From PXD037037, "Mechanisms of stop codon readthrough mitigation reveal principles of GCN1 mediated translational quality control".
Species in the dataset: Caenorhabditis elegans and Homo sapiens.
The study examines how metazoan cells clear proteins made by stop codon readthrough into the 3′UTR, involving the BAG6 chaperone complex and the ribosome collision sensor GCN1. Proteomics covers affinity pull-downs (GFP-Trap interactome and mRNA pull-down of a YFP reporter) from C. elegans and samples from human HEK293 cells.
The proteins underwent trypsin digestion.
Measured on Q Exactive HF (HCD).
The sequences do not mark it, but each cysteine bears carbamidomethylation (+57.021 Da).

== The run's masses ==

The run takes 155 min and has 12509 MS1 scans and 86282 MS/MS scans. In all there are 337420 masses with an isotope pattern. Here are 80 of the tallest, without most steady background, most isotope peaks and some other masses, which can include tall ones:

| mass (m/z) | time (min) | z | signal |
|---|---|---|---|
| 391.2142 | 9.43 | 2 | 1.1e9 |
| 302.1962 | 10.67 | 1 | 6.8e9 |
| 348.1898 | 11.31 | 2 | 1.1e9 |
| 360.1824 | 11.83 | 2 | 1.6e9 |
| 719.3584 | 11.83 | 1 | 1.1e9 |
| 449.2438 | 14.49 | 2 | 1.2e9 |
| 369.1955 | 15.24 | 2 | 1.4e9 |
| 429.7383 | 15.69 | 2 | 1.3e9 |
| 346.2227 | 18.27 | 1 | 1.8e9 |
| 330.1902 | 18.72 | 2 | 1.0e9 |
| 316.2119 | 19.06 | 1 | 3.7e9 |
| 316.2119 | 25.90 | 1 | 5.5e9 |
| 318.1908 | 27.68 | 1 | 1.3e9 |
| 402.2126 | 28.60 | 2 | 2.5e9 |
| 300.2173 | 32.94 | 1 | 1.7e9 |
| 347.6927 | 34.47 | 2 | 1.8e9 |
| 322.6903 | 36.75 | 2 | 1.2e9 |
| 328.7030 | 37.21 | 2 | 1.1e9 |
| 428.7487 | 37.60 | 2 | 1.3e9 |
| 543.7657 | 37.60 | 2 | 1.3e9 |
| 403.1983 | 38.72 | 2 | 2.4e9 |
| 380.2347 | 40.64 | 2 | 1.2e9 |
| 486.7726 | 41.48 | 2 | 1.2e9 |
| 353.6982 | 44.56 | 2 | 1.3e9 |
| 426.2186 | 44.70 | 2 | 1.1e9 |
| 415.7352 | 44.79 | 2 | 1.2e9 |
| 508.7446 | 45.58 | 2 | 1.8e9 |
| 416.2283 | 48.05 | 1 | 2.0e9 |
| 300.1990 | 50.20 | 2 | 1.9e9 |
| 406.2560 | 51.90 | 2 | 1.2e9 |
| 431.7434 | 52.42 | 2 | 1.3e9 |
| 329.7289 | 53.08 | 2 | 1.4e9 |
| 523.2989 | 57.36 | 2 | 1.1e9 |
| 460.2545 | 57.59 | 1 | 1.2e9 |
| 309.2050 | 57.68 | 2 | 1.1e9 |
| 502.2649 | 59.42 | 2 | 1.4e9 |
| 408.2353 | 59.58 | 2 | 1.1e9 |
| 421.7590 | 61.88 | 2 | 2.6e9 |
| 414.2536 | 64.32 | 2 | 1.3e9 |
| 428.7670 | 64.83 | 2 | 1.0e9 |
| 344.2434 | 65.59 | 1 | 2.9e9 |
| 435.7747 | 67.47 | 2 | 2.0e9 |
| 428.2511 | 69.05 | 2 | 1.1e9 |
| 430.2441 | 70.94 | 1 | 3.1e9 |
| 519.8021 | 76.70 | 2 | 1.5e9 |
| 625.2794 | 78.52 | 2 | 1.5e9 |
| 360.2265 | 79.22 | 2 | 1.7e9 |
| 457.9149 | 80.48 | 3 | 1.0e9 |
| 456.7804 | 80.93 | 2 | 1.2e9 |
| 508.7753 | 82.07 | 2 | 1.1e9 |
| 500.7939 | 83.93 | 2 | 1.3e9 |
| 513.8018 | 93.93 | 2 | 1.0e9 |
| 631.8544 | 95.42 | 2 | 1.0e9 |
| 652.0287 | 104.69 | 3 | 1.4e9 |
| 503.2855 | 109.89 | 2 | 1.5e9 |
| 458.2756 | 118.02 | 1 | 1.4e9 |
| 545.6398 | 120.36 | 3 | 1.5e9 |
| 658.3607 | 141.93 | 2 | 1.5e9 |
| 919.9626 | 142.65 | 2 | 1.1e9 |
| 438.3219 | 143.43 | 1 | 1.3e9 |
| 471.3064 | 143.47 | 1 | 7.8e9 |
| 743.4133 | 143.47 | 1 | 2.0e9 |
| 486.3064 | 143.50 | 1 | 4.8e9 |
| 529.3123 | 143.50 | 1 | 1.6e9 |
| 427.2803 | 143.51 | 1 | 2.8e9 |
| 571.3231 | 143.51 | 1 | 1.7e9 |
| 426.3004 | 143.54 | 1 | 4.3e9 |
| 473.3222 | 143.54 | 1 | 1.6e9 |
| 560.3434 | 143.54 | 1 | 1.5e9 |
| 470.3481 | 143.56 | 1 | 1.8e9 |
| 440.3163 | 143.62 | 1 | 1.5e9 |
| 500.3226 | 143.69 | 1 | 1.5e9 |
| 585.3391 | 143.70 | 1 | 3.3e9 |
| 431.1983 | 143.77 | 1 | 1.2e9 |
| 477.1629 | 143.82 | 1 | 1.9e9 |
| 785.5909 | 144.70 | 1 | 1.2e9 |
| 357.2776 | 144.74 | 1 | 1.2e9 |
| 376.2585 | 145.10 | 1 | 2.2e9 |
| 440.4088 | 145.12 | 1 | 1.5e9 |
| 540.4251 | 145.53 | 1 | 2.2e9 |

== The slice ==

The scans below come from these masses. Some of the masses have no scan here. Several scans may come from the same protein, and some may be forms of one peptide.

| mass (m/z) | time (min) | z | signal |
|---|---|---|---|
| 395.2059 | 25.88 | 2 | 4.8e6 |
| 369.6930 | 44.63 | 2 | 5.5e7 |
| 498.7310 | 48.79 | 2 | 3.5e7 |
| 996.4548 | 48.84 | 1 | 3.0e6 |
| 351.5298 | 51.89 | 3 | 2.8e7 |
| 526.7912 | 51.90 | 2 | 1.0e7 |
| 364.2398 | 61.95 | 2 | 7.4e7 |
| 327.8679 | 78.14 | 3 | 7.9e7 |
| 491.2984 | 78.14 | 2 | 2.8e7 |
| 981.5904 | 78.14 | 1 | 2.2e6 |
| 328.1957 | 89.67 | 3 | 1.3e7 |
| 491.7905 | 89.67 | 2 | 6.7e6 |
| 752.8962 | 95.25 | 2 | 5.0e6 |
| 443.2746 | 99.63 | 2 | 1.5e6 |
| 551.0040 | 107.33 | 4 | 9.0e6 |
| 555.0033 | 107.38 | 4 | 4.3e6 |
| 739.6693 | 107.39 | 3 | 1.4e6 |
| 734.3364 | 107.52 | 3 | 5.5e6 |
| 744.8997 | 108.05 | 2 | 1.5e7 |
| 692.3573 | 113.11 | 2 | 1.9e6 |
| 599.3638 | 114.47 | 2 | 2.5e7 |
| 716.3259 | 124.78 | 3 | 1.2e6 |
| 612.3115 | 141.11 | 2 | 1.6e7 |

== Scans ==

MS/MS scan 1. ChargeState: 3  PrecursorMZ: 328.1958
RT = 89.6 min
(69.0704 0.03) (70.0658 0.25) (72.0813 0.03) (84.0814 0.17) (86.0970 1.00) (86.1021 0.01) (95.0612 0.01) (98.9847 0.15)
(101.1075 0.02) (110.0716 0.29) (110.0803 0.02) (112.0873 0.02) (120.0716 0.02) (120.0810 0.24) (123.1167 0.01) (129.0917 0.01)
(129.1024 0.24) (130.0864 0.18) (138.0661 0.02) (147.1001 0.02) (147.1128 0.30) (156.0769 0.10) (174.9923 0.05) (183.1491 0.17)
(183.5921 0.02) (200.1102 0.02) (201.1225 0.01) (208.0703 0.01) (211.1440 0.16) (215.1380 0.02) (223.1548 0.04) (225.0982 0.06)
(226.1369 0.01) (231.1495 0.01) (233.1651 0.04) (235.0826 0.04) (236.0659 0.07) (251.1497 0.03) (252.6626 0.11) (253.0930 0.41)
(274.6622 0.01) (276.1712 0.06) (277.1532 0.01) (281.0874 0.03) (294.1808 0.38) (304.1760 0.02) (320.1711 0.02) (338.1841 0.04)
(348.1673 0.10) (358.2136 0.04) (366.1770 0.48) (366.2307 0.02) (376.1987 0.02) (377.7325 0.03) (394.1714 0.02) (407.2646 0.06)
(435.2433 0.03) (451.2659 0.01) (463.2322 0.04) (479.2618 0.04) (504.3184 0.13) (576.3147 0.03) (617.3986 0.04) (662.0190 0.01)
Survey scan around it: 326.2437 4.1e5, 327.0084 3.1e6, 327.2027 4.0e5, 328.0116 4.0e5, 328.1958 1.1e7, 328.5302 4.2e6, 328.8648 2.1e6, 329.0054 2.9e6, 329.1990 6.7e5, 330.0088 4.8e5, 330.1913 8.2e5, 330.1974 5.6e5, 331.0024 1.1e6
Peak annotations: 70.0658: Imm-P | 84.0814: Imm-K-NH3 | 86.0970: Imm-L/I | 101.1075: Imm-K | 110.0716: Imm-H | 120.0810: Imm-F | 129.1024: y1-H2O | 130.0864: y1-NH3 | 147.1128: y1 | 183.1491: internal IP-CO | 183.5921: b3²⁺ | 201.1225: a2 | 211.1440: internal IP | 223.1548: internal HI-CO | 225.0982: internal N[+0.9840]H-CO | 251.1497: internal HI | 252.6626: y4²⁺ | 253.0930: internal N[+0.9840]H | 276.1712: y2-H2O | 277.1532: y2-NH3 | 294.1808: y2 | 338.1841: a3 | 348.1673: b3-H2O | 358.2136: internal PIF | 366.1770: b3 | 377.7325: y6²⁺ | 407.2646: y3 | 435.2433: y7²⁺ | 451.2659: a4 | 463.2322: internal N[+0.9840]HIP | 479.2618: b4 | 504.3184: y4 | 576.3147: b5 | 617.3986: y5
Interpretation: LN[+0.9840]HIPIFK
Assignment confidence: firm
Source protein: Phosphoenolpyruvate carboxykinase [GTP] (pck-1, O44906)

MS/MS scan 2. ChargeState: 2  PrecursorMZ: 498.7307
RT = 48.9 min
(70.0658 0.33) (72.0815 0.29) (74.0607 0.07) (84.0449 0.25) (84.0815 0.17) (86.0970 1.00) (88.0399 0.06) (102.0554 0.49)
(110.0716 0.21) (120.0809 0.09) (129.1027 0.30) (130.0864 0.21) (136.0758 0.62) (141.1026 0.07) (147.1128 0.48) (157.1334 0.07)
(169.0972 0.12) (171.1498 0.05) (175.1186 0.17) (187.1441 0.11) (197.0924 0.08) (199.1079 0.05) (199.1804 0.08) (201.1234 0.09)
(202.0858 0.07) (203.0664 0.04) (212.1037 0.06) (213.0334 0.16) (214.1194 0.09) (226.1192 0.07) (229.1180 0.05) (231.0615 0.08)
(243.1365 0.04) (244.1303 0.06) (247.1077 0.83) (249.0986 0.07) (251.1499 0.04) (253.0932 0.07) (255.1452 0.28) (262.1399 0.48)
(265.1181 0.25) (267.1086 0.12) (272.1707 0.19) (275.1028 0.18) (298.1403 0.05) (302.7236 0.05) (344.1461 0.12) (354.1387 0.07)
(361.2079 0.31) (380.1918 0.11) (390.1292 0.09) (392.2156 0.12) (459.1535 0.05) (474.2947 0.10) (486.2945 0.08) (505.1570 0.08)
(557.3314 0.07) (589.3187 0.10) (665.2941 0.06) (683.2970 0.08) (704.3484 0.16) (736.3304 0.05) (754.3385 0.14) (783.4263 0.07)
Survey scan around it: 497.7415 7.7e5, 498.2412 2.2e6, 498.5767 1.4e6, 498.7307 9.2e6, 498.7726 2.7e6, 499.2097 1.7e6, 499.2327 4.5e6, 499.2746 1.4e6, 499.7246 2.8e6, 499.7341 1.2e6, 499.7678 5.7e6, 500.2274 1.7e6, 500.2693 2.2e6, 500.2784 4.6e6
Peak annotations: 72.0815: Imm-V | 84.0449: Imm-E-H2O | 84.0815: Imm-K-NH3 | 86.0970: Imm-L/I | 88.0399: Imm-D | 102.0554: a1 | 129.1027: y1-H2O | 130.0864: y1-NH3 | 136.0758: Imm-Y | 147.1128: y1 | 201.1234: internal DI-CO | 203.0664: internal DD-CO | 229.1180: internal DI | 231.0615: internal DD | 244.1303: y2-H2O | 262.1399: y2 | 265.1181: a2 | 275.1028: b2-H2O | 344.1461: internal DDI | 361.2079: y3 | 390.1292: b3-H2O | 474.2947: y4 | 505.1570: b4-H2O | 589.3187: y5 | 704.3484: y6
Interpretation: EYDDIVDK
Assignment confidence: firm
Source protein: Phosphoenolpyruvate carboxykinase [GTP] (pck-1, O44906)

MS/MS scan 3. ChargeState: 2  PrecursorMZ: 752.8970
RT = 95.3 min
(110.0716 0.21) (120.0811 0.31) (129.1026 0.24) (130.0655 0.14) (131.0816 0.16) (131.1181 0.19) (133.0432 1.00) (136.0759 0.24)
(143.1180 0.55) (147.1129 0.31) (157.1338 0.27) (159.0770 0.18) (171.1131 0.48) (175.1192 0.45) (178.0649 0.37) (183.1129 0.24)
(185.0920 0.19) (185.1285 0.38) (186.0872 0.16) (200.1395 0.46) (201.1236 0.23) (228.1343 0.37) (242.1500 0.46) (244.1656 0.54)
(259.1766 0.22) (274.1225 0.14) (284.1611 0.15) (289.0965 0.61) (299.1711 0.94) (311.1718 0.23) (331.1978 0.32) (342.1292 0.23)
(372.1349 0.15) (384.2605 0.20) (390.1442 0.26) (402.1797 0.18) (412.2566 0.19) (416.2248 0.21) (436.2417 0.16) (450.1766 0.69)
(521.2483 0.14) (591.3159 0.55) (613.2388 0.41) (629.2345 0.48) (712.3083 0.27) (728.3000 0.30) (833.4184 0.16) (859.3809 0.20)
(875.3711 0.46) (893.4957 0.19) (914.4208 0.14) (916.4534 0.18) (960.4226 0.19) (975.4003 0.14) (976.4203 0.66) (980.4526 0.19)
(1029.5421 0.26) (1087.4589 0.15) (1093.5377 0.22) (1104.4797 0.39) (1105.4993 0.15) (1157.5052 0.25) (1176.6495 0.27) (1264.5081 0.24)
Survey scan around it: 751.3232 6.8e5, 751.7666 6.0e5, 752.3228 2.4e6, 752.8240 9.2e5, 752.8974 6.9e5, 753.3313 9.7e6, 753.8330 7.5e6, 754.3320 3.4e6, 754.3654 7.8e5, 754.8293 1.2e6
Peak annotations: 129.1026: y1-H2O | 136.0759: Imm-Y | 147.1129: y1 | 157.1338: a2 | 185.1285: b2 | 244.1656: y2 | 299.1711: b3 | 331.1978: y3 | 384.2605: a4 | 390.1442: internal M[+15.9949]NQ | 412.2566: b4 | 591.3159: y5 | 833.4184: y7 | 916.4534: y8-CH4SO | 980.4526: y8 | 1029.5421: y9-CH4SO | 1093.5377: y9
Interpretation: LANILM[+15.9949]NQPYSPK
Assignment confidence: firm
Source protein: glucuronosyltransferase (ugt-29, H2L0C9)

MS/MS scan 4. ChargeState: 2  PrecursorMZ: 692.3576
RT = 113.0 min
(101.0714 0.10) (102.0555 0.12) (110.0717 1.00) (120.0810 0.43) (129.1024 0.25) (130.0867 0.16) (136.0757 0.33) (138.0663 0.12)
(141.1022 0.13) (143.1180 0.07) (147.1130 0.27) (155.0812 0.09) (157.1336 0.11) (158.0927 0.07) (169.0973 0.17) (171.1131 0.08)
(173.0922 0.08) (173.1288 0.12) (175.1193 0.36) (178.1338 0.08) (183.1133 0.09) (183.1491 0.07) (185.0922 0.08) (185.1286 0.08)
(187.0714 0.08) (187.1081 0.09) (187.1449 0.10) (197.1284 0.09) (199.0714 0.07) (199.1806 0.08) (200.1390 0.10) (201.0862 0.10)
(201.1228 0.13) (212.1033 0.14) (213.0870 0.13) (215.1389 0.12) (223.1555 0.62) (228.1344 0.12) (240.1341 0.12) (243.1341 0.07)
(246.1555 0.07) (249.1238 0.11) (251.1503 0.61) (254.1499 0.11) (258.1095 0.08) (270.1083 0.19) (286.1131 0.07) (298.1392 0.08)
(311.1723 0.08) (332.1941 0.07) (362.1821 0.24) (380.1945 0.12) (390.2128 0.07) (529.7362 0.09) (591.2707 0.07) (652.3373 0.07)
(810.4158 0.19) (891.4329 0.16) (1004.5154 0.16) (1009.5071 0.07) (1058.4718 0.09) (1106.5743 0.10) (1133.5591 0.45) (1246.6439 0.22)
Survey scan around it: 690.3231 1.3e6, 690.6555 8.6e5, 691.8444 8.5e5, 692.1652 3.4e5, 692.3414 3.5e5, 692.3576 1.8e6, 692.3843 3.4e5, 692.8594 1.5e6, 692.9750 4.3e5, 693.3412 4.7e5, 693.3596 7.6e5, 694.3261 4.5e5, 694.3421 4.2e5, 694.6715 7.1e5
Peak annotations: 102.0555: Imm-E | 110.0717: Imm-H | 158.0927: y1-NH3 | 175.1193: y1 | 223.1555: a2 | 251.1503: b2 | 362.1821: b3-H2O | 380.1945: b3 | 891.4329: y7 | 1004.5154: y8 | 1133.5591: y9 | 1246.6439: y10
Interpretation: HLEITNW[+15.9949]LGER
Assignment confidence: fair
Source protein: Phosphoenolpyruvate carboxykinase [GTP] (pck-1, O44906), if the peptide is right

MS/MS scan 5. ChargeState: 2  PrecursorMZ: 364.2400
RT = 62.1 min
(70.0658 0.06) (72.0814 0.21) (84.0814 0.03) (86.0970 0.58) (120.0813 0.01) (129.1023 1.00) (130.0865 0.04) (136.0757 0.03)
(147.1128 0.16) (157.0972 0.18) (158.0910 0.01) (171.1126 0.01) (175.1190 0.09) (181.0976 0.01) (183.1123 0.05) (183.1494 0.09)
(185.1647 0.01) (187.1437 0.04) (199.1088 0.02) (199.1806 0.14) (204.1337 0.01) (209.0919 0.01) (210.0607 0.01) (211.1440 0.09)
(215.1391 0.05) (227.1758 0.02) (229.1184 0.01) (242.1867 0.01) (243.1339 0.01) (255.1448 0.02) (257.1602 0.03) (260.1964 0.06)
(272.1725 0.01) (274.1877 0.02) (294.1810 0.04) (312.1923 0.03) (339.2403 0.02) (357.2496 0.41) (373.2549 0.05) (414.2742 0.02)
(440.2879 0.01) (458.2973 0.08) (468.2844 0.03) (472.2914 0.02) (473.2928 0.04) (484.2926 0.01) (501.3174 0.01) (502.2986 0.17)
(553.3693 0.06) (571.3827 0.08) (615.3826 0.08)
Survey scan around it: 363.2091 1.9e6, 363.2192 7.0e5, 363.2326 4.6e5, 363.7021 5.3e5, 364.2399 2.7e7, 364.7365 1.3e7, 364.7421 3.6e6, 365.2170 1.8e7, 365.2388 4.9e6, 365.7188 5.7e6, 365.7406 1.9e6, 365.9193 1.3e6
Peak annotations: 70.0658: Imm-P | 72.0814: Imm-V | 84.0814: Imm-K-NH3 | 86.0970: Imm-L/I | 129.1023: a2 | 130.0865: y1-NH3 | 147.1128: y1 | 157.0972: b2 | 171.1126: internal TP-CO | 181.0976: internal TP-H2O | 183.1494: internal PL-CO | 187.1437: internal LT-CO | 199.1088: internal TP | 211.1440: internal PL | 215.1391: internal LT | 242.1867: a3 | 260.1964: y2 | 294.1810: internal LTP-H2O | 312.1923: internal LTP | 339.2403: y3-H2O | 357.2496: y3 | 440.2879: y4-H2O | 458.2973: y4 | 468.2844: b5 | 553.3693: y5-H2O | 571.3827: y5
Interpretation: GVLTPLK
Assignment confidence: firm
Source protein: Phosphoenolpyruvate carboxykinase [GTP] (pck-1, O44906)

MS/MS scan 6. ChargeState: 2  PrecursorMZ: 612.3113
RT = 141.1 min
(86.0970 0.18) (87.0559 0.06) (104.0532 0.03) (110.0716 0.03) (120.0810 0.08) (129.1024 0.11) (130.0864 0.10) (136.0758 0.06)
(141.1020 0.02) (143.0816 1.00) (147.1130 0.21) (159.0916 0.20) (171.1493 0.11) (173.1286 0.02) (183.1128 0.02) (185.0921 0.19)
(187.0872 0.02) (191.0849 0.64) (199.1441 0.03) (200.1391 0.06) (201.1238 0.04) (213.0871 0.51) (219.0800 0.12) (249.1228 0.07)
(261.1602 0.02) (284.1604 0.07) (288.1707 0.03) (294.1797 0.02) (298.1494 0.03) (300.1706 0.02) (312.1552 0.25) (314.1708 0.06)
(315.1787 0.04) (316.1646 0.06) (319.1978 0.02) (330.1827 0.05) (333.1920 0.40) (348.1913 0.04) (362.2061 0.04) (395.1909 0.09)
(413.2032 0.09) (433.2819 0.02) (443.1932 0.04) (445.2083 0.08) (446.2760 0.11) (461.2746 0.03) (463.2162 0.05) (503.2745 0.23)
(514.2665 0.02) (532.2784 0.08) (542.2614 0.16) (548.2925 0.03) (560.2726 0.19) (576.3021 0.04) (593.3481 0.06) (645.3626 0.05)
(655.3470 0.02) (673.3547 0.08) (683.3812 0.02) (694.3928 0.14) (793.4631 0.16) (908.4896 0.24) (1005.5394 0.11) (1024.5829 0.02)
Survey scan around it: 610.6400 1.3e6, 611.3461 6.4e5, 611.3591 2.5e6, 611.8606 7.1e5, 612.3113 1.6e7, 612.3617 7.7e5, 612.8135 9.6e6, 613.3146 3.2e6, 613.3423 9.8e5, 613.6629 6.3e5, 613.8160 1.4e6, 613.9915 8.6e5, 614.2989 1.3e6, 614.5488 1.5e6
Peak annotations: 86.0970: Imm-L/I | 104.0532: Imm-M | 120.0810: Imm-F | 129.1024: y1-H2O | 130.0864: y1-NH3 | 147.1130: y1 | 159.0916: Imm-W | 173.1286: internal VT-CO | 183.1128: internal VT-H2O | 185.0921: internal PD-CO | 191.0849: a2 | 201.1238: internal VT | 213.0871: internal PD | 219.0800: b2 | 249.1228: internal TF | 261.1602: internal FI | 300.1706: internal IW | 312.1552: internal PDV | 316.1646: y2-NH3 | 330.1827: internal VTF-H2O | 333.1920: y2 | 348.1913: internal VTF | 362.2061: internal TFI | 413.2032: internal PDVT | 443.1932: internal MPDV | 446.2760: y3 | 461.2746: internal VTFI | 463.2162: internal DVTF | 503.2745: y8²⁺ | 560.2726: internal PDVTF | 593.3481: y4 | 673.3547: internal PDVTFI | 694.3928: y5 | 793.4631: y6 | 908.4896: y7 | 1005.5394: y8
Interpretation: SMPDVTFIWK
Assignment confidence: firm
Source protein: glucuronosyltransferase (ugt-29, H2L0C9)

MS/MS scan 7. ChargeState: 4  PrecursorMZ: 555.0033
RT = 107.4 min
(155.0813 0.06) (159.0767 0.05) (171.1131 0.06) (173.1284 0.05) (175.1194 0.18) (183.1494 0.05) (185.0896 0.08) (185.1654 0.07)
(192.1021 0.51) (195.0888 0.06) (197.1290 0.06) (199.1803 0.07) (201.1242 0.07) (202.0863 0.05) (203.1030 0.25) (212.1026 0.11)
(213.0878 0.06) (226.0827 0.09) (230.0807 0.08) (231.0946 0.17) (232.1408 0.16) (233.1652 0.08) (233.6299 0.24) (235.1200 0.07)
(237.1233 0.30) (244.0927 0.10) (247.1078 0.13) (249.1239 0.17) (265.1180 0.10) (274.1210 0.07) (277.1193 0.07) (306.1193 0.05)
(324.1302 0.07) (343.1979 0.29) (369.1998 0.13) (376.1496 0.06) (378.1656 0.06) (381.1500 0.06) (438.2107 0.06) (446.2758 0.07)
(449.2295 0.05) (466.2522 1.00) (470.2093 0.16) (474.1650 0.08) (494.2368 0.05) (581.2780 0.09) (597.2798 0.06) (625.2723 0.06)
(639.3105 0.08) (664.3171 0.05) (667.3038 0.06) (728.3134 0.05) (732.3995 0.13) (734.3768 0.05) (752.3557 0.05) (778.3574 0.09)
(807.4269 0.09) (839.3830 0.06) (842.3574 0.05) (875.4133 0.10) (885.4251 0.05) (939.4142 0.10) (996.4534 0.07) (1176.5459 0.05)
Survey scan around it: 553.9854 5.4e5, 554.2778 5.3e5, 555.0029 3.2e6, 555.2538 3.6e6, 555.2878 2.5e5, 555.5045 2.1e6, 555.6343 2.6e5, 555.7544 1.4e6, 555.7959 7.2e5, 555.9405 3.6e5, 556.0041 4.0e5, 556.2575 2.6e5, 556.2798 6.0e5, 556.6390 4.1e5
Peak annotations: 175.1194: y1 | 232.1408: y2 | 233.6299: y4²⁺ | 237.1233: a2 | 247.1078: b2-H2O | 265.1180: b2 | 306.1193: internal GEH-H2O | 324.1302: internal GEH | 369.1998: y3 | 376.1496: b3-H2O | 378.1656: internal TEF | 381.1500: internal GEHG | 438.2107: y8-CH4SO²⁺ | 449.2295: y4-NH3 | 466.2522: y4 | 470.2093: y8²⁺ | 474.1650: internal PNM[+15.9949]D | 581.2780: y5 | 664.3171: y6-CH4SO | 728.3134: y6 | 778.3574: y7-CH4SO | 842.3574: y7 | 875.4133: y8-CH4SO | 939.4142: y8
Interpretation: YTEFLGEHGPFPNM[+15.9949]DPHGR
Assignment confidence: firm
Source protein: glucuronosyltransferase (ugt-29, H2L0C9)

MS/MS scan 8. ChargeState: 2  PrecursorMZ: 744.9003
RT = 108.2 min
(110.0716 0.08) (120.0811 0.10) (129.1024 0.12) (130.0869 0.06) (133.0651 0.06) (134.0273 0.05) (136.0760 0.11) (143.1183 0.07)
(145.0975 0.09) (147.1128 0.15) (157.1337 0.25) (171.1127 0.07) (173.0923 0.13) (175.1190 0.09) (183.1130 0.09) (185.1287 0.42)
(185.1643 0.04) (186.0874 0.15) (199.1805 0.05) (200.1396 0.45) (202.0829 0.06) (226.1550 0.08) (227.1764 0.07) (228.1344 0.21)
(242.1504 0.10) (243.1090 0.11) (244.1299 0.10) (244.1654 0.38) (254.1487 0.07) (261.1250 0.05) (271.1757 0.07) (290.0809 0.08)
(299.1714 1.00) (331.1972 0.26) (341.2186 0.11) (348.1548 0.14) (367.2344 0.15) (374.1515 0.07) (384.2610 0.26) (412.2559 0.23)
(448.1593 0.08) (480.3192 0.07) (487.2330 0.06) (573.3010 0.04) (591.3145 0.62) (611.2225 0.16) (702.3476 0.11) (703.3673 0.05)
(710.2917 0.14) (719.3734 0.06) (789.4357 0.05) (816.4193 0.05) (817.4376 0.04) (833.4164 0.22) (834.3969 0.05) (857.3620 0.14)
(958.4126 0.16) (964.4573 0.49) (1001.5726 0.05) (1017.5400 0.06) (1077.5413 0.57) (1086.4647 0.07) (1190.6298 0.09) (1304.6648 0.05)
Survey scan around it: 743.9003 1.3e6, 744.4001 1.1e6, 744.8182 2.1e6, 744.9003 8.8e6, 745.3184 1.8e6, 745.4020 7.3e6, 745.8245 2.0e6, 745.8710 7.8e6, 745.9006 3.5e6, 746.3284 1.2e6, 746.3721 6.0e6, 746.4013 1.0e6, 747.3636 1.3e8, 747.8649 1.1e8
Relative to scan 3, this peptide measures about 15.99 Da lighter. Recurring here: that scan's b2, b3, b4, y1, y2, y3, y5 and y7. Shifted by that mass: scan 3's y8 to 964.4573, y9 to 1077.5413.
Peak annotations: 129.1024: y1-H2O | 130.0869: y1-NH3 | 136.0760: Imm-Y | 147.1128: y1 | 157.1337: a2 | 185.1287: b2 | 186.0874: internal AN | 199.1805: internal IL-CO | 200.1396: internal NI-CO | 226.1550: y2-H2O | 227.1764: internal IL | 228.1344: internal NI | 243.1090: internal NQ | 244.1654: y2 | 261.1250: internal PY | 271.1757: a3 | 299.1714: b3 | 331.1972: y3 | 341.2186: internal NIL | 348.1548: internal PYS | 374.1515: internal MNQ | 384.2610: a4 | 412.2559: b4 | 487.2330: internal LMNQ | 573.3010: y5-H2O | 591.3145: y5 | 702.3476: y6-NH3 | 719.3734: y6 | 833.4164: y7 | 964.4573: y8 | 1077.5413: y9 | 1190.6298: y10 | 1304.6648: y11
Interpretation: LANILMNQPYSPK
Assignment confidence: firm
Source protein: glucuronosyltransferase (ugt-29, H2L0C9)

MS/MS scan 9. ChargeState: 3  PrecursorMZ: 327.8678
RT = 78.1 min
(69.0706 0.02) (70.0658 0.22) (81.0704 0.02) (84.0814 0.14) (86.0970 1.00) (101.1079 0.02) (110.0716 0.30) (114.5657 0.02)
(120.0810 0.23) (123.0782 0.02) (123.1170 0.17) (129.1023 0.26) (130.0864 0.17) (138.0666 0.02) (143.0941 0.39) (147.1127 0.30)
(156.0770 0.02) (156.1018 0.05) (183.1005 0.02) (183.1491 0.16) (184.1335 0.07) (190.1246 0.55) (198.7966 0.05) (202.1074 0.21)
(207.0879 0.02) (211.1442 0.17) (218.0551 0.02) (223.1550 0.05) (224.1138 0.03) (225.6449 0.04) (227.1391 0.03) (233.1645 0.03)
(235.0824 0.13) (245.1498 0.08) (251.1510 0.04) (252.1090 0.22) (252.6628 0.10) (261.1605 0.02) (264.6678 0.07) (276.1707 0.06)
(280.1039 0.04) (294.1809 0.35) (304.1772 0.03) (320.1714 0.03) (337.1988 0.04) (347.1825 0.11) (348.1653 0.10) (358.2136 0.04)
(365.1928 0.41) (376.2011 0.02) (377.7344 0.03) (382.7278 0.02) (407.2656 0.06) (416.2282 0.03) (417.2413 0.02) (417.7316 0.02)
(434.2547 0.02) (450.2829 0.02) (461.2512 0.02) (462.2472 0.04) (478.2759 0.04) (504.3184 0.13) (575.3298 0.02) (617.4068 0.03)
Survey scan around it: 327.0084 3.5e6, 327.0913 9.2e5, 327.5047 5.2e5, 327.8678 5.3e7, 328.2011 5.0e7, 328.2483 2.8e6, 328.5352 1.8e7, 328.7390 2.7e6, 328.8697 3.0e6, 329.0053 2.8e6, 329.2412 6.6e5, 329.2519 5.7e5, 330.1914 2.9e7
Relative to scan 1, the neutral mass is about 0.98 Da lighter. Recurring here: scan 1's y1, y2, y3, y4, y4²⁺, y5 and y6²⁺. Moved by the same mass, divided by the ion's charge: that scan's b3 to 365.1928, b3²⁺ to 183.1005, b4 to 478.2759, b5 to 575.3298.
Peak annotations: 70.0658: Imm-P | 84.0814: Imm-K-NH3 | 86.0970: Imm-L/I | 101.1079: Imm-K | 110.0716: Imm-H | 120.0810: Imm-F | 129.1023: y1-H2O | 130.0864: y1-NH3 | 147.1127: y1 | 183.1005: b3²⁺ | 183.1491: internal IP-CO | 211.1442: internal IP | 223.1550: internal HI-CO | 224.1138: internal NH-CO | 233.1645: internal IF-CO | 251.1510: internal HI | 252.1090: internal NH | 252.6628: y4²⁺ | 261.1605: internal IF | 276.1707: y2-H2O | 294.1809: y2 | 337.1988: a3 | 347.1825: b3-H2O | 348.1653: b3-NH3 | 358.2136: internal PIF | 365.1928: b3 | 377.7344: y6²⁺ | 407.2656: y3 | 450.2829: a4 | 461.2512: b4-NH3 | 462.2472: internal NHIP | 478.2759: b4 | 504.3184: y4 | 575.3298: b5 | 617.4068: y5
Interpretation: LNHIPIFK
Assignment confidence: firm
Source protein: Phosphoenolpyruvate carboxykinase [GTP] (pck-1, O44906)

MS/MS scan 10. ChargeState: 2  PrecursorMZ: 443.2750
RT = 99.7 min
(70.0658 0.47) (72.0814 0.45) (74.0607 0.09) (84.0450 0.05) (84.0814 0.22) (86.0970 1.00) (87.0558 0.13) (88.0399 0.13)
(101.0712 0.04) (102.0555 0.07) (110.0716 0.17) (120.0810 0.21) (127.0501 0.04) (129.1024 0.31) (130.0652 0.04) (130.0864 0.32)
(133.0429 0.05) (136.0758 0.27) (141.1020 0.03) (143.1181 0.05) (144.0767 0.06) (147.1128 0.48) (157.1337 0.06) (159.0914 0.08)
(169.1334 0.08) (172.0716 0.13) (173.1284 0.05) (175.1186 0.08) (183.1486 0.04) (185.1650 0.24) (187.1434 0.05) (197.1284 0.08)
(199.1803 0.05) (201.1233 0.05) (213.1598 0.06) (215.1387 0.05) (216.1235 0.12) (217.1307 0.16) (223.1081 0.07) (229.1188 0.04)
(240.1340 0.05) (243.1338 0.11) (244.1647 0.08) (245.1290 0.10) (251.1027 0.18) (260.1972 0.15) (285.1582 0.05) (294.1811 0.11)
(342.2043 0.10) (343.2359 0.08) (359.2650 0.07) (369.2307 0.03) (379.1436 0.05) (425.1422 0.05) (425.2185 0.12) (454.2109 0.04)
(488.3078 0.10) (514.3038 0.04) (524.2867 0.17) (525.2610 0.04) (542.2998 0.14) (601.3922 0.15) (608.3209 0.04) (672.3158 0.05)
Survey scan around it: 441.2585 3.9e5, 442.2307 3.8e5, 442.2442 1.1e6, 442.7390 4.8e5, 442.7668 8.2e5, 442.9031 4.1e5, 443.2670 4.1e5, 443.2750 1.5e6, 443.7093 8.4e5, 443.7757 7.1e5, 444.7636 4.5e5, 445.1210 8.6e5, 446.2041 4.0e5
Peak annotations: 72.0814: Imm-V | 84.0450: Imm-E-H2O | 84.0814: Imm-K-NH3 | 86.0970: Imm-L/I | 87.0558: a1 | 102.0555: Imm-E | 129.1024: y1-H2O | 130.0864: y1-NH3 | 144.0767: a2 | 147.1128: y1 | 172.0716: b2 | 260.1972: y2 | 285.1582: b3 | 342.2043: internal LEV | 359.2650: y3 | 488.3078: y4 | 601.3922: y5
Interpretation: NGLLEVIK
Assignment confidence: firm
Source protein: a variant or close relative of glucuronosyltransferase (ugt-29, H2L0C9)

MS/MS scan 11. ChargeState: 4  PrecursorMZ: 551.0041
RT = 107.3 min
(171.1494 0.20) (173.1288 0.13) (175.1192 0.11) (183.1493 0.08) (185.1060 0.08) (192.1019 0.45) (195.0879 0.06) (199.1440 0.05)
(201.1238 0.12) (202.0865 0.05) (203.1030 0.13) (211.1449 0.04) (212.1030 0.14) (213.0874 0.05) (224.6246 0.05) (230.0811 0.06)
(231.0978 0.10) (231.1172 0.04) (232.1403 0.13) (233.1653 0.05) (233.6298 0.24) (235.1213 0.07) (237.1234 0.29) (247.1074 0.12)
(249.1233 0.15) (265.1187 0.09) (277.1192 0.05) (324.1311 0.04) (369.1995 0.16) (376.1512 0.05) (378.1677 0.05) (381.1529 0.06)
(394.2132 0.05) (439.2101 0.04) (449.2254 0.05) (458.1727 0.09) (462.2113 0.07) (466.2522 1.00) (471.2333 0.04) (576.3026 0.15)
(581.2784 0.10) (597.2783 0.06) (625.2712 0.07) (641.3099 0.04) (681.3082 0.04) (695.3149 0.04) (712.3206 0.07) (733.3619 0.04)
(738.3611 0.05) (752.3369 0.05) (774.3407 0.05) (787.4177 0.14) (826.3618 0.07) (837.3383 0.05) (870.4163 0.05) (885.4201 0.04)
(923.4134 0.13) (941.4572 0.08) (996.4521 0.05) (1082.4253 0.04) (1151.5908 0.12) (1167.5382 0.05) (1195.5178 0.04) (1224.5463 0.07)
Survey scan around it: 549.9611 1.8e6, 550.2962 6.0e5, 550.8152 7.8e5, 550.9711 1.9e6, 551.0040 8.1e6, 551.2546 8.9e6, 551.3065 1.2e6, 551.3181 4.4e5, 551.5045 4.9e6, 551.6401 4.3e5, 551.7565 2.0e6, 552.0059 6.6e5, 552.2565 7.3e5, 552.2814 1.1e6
Relative to scan 7, the neutral mass is about 16.00 Da lighter. The peaks in common include scan 7's b2, y1, y2, y3, y4, y4²⁺ and y5. Moved by the same mass, divided by the ion's charge: scan 7's y6 to 712.3206, y7 to 826.3618, y8 to 923.4134, y8²⁺ to 462.2113.
Peak annotations: 175.1192: y1 | 185.1060: y3²⁺ | 195.0879: internal HG | 203.1030: internal TE-CO | 212.1030: internal PN | 213.0874: internal DP | 231.0978: internal TE | 232.1403: y2 | 233.6298: y4²⁺ | 235.1213: internal PH | 237.1234: a2 | 247.1074: b2-H2O | 249.1233: internal EF-CO | 265.1187: b2 | 277.1192: internal EF | 324.1311: internal GEH | 369.1995: y3 | 376.1512: b3-H2O | 378.1677: internal TEF | 381.1529: internal GEHG | 439.2101: internal HGPF | 449.2254: y4-NH3 | 458.1727: internal PNMD | 462.2113: y8²⁺ | 466.2522: y4 | 581.2784: y5 | 681.3082: y12²⁺ | 712.3206: y6 | 774.3407: y14²⁺ | 826.3618: y7 | 923.4134: y8 | 1167.5382: y10
Interpretation: YTEFLGEHGPFPNMDPHGR
Assignment confidence: firm
Source protein: glucuronosyltransferase (ugt-29, H2L0C9)

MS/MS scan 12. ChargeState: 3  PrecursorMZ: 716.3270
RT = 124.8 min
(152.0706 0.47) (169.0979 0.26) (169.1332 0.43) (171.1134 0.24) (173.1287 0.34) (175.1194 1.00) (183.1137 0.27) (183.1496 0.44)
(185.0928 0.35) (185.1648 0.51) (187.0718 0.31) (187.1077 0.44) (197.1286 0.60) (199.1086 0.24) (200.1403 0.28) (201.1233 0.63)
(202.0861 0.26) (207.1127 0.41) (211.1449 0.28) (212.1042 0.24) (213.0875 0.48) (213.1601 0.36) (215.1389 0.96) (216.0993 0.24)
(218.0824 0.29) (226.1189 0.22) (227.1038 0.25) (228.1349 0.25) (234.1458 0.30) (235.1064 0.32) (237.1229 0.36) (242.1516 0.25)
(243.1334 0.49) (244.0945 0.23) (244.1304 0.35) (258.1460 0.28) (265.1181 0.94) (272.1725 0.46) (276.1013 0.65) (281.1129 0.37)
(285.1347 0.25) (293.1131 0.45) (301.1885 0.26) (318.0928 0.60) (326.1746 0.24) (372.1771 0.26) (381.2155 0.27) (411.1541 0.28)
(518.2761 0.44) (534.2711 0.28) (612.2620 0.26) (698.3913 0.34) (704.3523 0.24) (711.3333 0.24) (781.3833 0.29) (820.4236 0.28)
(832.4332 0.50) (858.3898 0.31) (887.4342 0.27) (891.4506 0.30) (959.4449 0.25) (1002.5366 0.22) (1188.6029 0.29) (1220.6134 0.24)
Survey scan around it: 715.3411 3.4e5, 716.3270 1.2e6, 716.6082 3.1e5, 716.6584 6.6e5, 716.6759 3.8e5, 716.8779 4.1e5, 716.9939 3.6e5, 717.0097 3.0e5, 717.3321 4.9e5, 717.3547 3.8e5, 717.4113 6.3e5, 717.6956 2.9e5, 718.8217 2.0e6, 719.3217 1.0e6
Peak annotations: 234.1458: y2 | 265.1181: a2 | 293.1131: b2 | 381.2155: y3 | 518.2761: y4 | 832.4332: y7 | 1002.5366: y9 | 1188.6029: y11
Interpretation: YESDEVSFADGISNIHFSK at M+2
Assignment confidence: good
Source protein: a variant or close relative of glucuronosyltransferase (ugt-29, H2L0C9)

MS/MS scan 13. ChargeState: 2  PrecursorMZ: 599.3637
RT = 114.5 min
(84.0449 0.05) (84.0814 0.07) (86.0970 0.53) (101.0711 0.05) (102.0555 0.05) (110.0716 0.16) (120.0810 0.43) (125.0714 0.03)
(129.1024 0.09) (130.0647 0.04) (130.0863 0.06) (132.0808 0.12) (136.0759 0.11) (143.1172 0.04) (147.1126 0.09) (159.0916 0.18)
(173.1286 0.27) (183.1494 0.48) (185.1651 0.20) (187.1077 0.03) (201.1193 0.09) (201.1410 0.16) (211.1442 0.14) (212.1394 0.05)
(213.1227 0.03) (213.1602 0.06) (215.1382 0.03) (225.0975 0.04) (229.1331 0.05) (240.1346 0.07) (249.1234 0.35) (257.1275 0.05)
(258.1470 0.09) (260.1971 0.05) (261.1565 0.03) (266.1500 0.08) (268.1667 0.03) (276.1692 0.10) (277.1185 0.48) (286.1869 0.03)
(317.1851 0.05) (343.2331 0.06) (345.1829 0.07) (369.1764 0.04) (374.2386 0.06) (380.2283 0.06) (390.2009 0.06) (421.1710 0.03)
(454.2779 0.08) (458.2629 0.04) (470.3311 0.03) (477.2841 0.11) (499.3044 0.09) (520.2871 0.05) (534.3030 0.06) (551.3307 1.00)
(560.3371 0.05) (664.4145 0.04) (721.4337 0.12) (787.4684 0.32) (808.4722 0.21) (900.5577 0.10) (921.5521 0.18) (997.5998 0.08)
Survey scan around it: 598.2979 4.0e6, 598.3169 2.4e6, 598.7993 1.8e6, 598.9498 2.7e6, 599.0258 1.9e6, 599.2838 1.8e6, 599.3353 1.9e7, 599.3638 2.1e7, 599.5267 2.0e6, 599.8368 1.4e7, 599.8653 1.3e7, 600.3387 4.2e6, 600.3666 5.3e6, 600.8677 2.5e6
Peak annotations: 84.0814: Imm-K-NH3 | 86.0970: Imm-L/I | 129.1024: y1-H2O | 130.0863: y1-NH3 | 147.1126: y1 | 173.1286: a2 | 260.1971: y2 | 268.1667: internal PIG | 374.2386: y3 | 499.3044: y10²⁺ | 560.3371: y5 | 787.4684: y8 | 900.5577: y9 | 997.5998: y10
Interpretation: TVPIGGISVNLK
Assignment confidence: firm
Source protein: glucuronosyltransferase (ugt-29, H2L0C9)

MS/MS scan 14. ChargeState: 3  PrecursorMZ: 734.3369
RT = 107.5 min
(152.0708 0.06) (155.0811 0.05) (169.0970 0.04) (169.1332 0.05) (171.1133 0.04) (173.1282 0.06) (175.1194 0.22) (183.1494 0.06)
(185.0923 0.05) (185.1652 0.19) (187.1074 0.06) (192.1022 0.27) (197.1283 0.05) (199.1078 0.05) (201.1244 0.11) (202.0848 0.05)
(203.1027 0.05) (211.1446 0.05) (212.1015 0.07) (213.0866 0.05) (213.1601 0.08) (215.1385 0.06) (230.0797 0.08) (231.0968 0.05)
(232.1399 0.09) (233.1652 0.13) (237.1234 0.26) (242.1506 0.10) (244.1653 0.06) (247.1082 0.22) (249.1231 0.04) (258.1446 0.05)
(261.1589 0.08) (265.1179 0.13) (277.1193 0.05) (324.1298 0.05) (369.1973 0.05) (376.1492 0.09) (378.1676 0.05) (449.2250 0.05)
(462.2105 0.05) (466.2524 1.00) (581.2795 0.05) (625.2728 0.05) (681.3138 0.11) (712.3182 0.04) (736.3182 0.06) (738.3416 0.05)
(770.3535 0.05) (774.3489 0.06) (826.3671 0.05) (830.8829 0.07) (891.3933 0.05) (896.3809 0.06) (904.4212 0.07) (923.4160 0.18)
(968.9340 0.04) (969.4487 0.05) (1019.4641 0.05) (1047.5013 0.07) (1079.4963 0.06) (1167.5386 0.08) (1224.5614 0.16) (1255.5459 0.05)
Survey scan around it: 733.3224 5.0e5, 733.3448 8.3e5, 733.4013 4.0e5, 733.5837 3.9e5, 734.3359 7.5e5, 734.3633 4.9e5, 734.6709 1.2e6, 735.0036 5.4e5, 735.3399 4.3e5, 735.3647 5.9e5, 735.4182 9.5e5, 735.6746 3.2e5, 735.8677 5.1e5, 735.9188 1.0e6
The same neutral mass as scan 11, at another charge and at about the same time. Shared peaks include that scan's y5, y6, y7, y8, y8²⁺, y10, y12²⁺ and y14²⁺.
Peak annotations: 155.0811: internal GP | 171.1133: internal LG | 175.1194: y1 | 185.0923: internal DP-CO | 203.1027: internal TE-CO | 212.1015: internal PN | 213.0866: internal DP | 231.0968: internal TE | 232.1399: y2 | 233.1652: internal FL-CO | 237.1234: a2 | 247.1082: b2-H2O | 249.1231: internal EF-CO | 261.1589: internal FL | 265.1179: b2 | 277.1193: internal EF | 324.1298: internal GEH | 369.1973: y3 | 376.1492: b3-H2O | 378.1676: internal TEF | 449.2250: y4-NH3 | 462.2105: y8²⁺ | 466.2524: y4 | 581.2795: y5 | 681.3138: y12²⁺ | 712.3182: y6 | 774.3489: y14²⁺ | 826.3671: y7 | 830.8829: y15²⁺ | 904.4212: y16²⁺ | 923.4160: y8 | 968.9340: y17²⁺ | 1019.4641: y18²⁺ | 1167.5386: y10 | 1224.5614: y11
Interpretation: YTEFLGEHGPFPNMDPHGR
Assignment confidence: firm
Source protein: glucuronosyltransferase (ugt-29, H2L0C9)

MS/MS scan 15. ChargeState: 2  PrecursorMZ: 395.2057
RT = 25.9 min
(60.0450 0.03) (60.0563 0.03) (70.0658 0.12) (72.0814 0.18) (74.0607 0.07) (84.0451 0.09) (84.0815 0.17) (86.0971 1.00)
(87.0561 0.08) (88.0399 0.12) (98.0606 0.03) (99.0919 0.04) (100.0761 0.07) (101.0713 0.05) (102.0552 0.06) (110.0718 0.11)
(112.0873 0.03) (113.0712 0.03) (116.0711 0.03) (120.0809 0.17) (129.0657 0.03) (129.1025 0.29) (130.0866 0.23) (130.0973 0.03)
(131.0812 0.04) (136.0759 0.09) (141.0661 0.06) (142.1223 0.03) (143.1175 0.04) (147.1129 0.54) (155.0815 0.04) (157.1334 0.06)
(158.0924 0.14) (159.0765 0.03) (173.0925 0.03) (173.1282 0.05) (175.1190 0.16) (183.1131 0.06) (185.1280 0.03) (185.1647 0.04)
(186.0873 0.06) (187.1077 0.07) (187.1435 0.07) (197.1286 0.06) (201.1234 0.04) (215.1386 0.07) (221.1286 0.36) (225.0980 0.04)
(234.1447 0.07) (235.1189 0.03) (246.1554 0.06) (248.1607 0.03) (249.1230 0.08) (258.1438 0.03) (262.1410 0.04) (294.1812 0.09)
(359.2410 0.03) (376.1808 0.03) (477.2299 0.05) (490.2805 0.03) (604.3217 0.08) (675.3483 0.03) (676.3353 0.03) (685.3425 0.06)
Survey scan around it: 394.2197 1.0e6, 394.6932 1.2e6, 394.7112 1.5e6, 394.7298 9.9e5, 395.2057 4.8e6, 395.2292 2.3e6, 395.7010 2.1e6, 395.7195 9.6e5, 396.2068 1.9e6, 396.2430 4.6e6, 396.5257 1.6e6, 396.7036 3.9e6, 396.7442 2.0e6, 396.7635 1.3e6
Peak annotations: 86.0971: Imm-L/I | 87.0561: a1 | 112.0873: Imm-R-NH3 | 158.0924: a2 | 175.1190: y1 | 186.0873: b2 | 246.1554: y2 | 359.2410: y3 | 490.2805: y4 | 604.3217: y5
Interpretation: NANMIAR
Assignment confidence: tentative
Other possibilities: NANMLAR - tentative
Source protein: glucuronosyltransferase (ugt-29, H2L0C9)

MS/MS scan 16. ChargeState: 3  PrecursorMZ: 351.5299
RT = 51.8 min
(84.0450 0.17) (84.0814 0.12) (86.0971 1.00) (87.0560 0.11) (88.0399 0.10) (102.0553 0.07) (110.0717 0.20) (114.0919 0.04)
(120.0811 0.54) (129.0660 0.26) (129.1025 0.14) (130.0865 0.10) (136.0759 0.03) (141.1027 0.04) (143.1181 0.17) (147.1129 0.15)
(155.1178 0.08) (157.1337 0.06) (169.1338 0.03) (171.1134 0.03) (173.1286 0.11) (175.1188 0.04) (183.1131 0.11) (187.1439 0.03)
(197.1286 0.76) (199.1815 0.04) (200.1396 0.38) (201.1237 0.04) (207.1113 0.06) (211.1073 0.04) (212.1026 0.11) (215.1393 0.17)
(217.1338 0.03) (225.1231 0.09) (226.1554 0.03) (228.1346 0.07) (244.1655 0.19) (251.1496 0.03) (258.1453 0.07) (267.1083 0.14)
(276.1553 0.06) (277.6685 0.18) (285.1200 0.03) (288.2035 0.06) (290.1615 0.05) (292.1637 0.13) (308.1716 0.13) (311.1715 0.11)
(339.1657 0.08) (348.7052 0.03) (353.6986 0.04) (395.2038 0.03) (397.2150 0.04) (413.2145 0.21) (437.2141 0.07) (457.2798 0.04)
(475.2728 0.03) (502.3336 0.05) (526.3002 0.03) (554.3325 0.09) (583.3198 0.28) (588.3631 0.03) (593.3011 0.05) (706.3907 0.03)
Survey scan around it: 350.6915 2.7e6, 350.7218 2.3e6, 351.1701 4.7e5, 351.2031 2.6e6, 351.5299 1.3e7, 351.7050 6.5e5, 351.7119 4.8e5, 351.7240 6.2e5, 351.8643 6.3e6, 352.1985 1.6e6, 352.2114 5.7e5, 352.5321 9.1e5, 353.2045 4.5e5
Peak annotations: 84.0450: Imm-E-H2O | 84.0814: Imm-K-NH3 | 86.0971: Imm-L/I | 87.0560: Imm-N | 102.0553: a1 | 110.0717: Imm-H | 129.1025: y1-H2O | 130.0865: y1-NH3 | 147.1129: y1 | 207.1113: y3²⁺ | 215.1393: a2 | 225.1231: b2-H2O | 258.1453: y2-H2O | 276.1553: y2 | 292.1637: y5²⁺ | 308.1716: internal GIH | 339.1657: b3-H2O | 348.7052: y6²⁺ | 395.2038: y3-H2O | 397.2150: y7-NH3²⁺ | 413.2145: y3 | 437.2141: internal GIHE | 526.3002: y4 | 583.3198: y5
Interpretation: EINIGIHEK
Assignment confidence: firm
Source protein: glucuronosyltransferase (ugt-29, H2L0C9)

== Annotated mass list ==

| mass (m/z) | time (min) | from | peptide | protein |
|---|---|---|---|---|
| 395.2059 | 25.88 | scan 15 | NANMIAR (I or L uncertain) | ugt-29 |
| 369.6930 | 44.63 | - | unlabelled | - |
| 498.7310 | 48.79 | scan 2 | EYDDIVDK | pck-1 |
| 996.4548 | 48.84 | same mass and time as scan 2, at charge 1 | EYDDIVDK | pck-1 |
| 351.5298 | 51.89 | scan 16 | EINIGIHEK | ugt-29 |
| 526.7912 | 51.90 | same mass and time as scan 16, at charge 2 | EINIGIHEK | ugt-29 |
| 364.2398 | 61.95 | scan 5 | GVLTPLK | pck-1 |
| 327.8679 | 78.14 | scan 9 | LNHIPIFK | pck-1 |
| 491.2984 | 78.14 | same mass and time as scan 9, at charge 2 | LNHIPIFK | pck-1 |
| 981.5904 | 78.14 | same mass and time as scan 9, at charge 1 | LNHIPIFK | pck-1 |
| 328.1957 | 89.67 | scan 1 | LN[+0.9840]HIPIFK | pck-1 |
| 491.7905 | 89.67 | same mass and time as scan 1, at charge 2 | LN[+0.9840]HIPIFK | pck-1 |
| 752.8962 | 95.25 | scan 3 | LANILM[+15.9949]NQPYSPK | ugt-29 |
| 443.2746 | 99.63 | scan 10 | NGLLEVIK | a variant or close relative of ugt-29 |
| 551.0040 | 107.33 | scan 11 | YTEFLGEHGPFPNMDPHGR | ugt-29 |
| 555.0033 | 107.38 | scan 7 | YTEFLGEHGPFPNM[+15.9949]DPHGR | ugt-29 |
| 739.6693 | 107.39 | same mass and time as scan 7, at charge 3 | YTEFLGEHGPFPNM[+15.9949]DPHGR | ugt-29 |
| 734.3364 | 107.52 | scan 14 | YTEFLGEHGPFPNMDPHGR | ugt-29 |
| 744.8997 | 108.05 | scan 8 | LANILMNQPYSPK | ugt-29 |
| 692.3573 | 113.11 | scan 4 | HLEITNW[+15.9949]LGER (uncertain) | pck-1, if the peptide is right |
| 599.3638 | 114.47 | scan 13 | TVPIGGISVNLK | ugt-29 |
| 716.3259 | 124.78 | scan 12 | YESDEVSFADGISNIHFSK at M+2 | a variant or close relative of ugt-29 |
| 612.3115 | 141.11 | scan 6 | SMPDVTFIWK | ugt-29 |

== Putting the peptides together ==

- Scans 1, 2, 5 and 9: 3 peptides of Phosphoenolpyruvate carboxykinase [GTP] (pck-1, O44906). These scans cover residues 27-34, 69-76 and 81-87 of its 651 residues. Scan 4 may belong here too.
- Scans 3, 6, 7, 8, 10, 11, 12, 13, 14, 15 and 16: 8 peptides of glucuronosyltransferase (ugt-29, H2L0C9) or of its close relatives.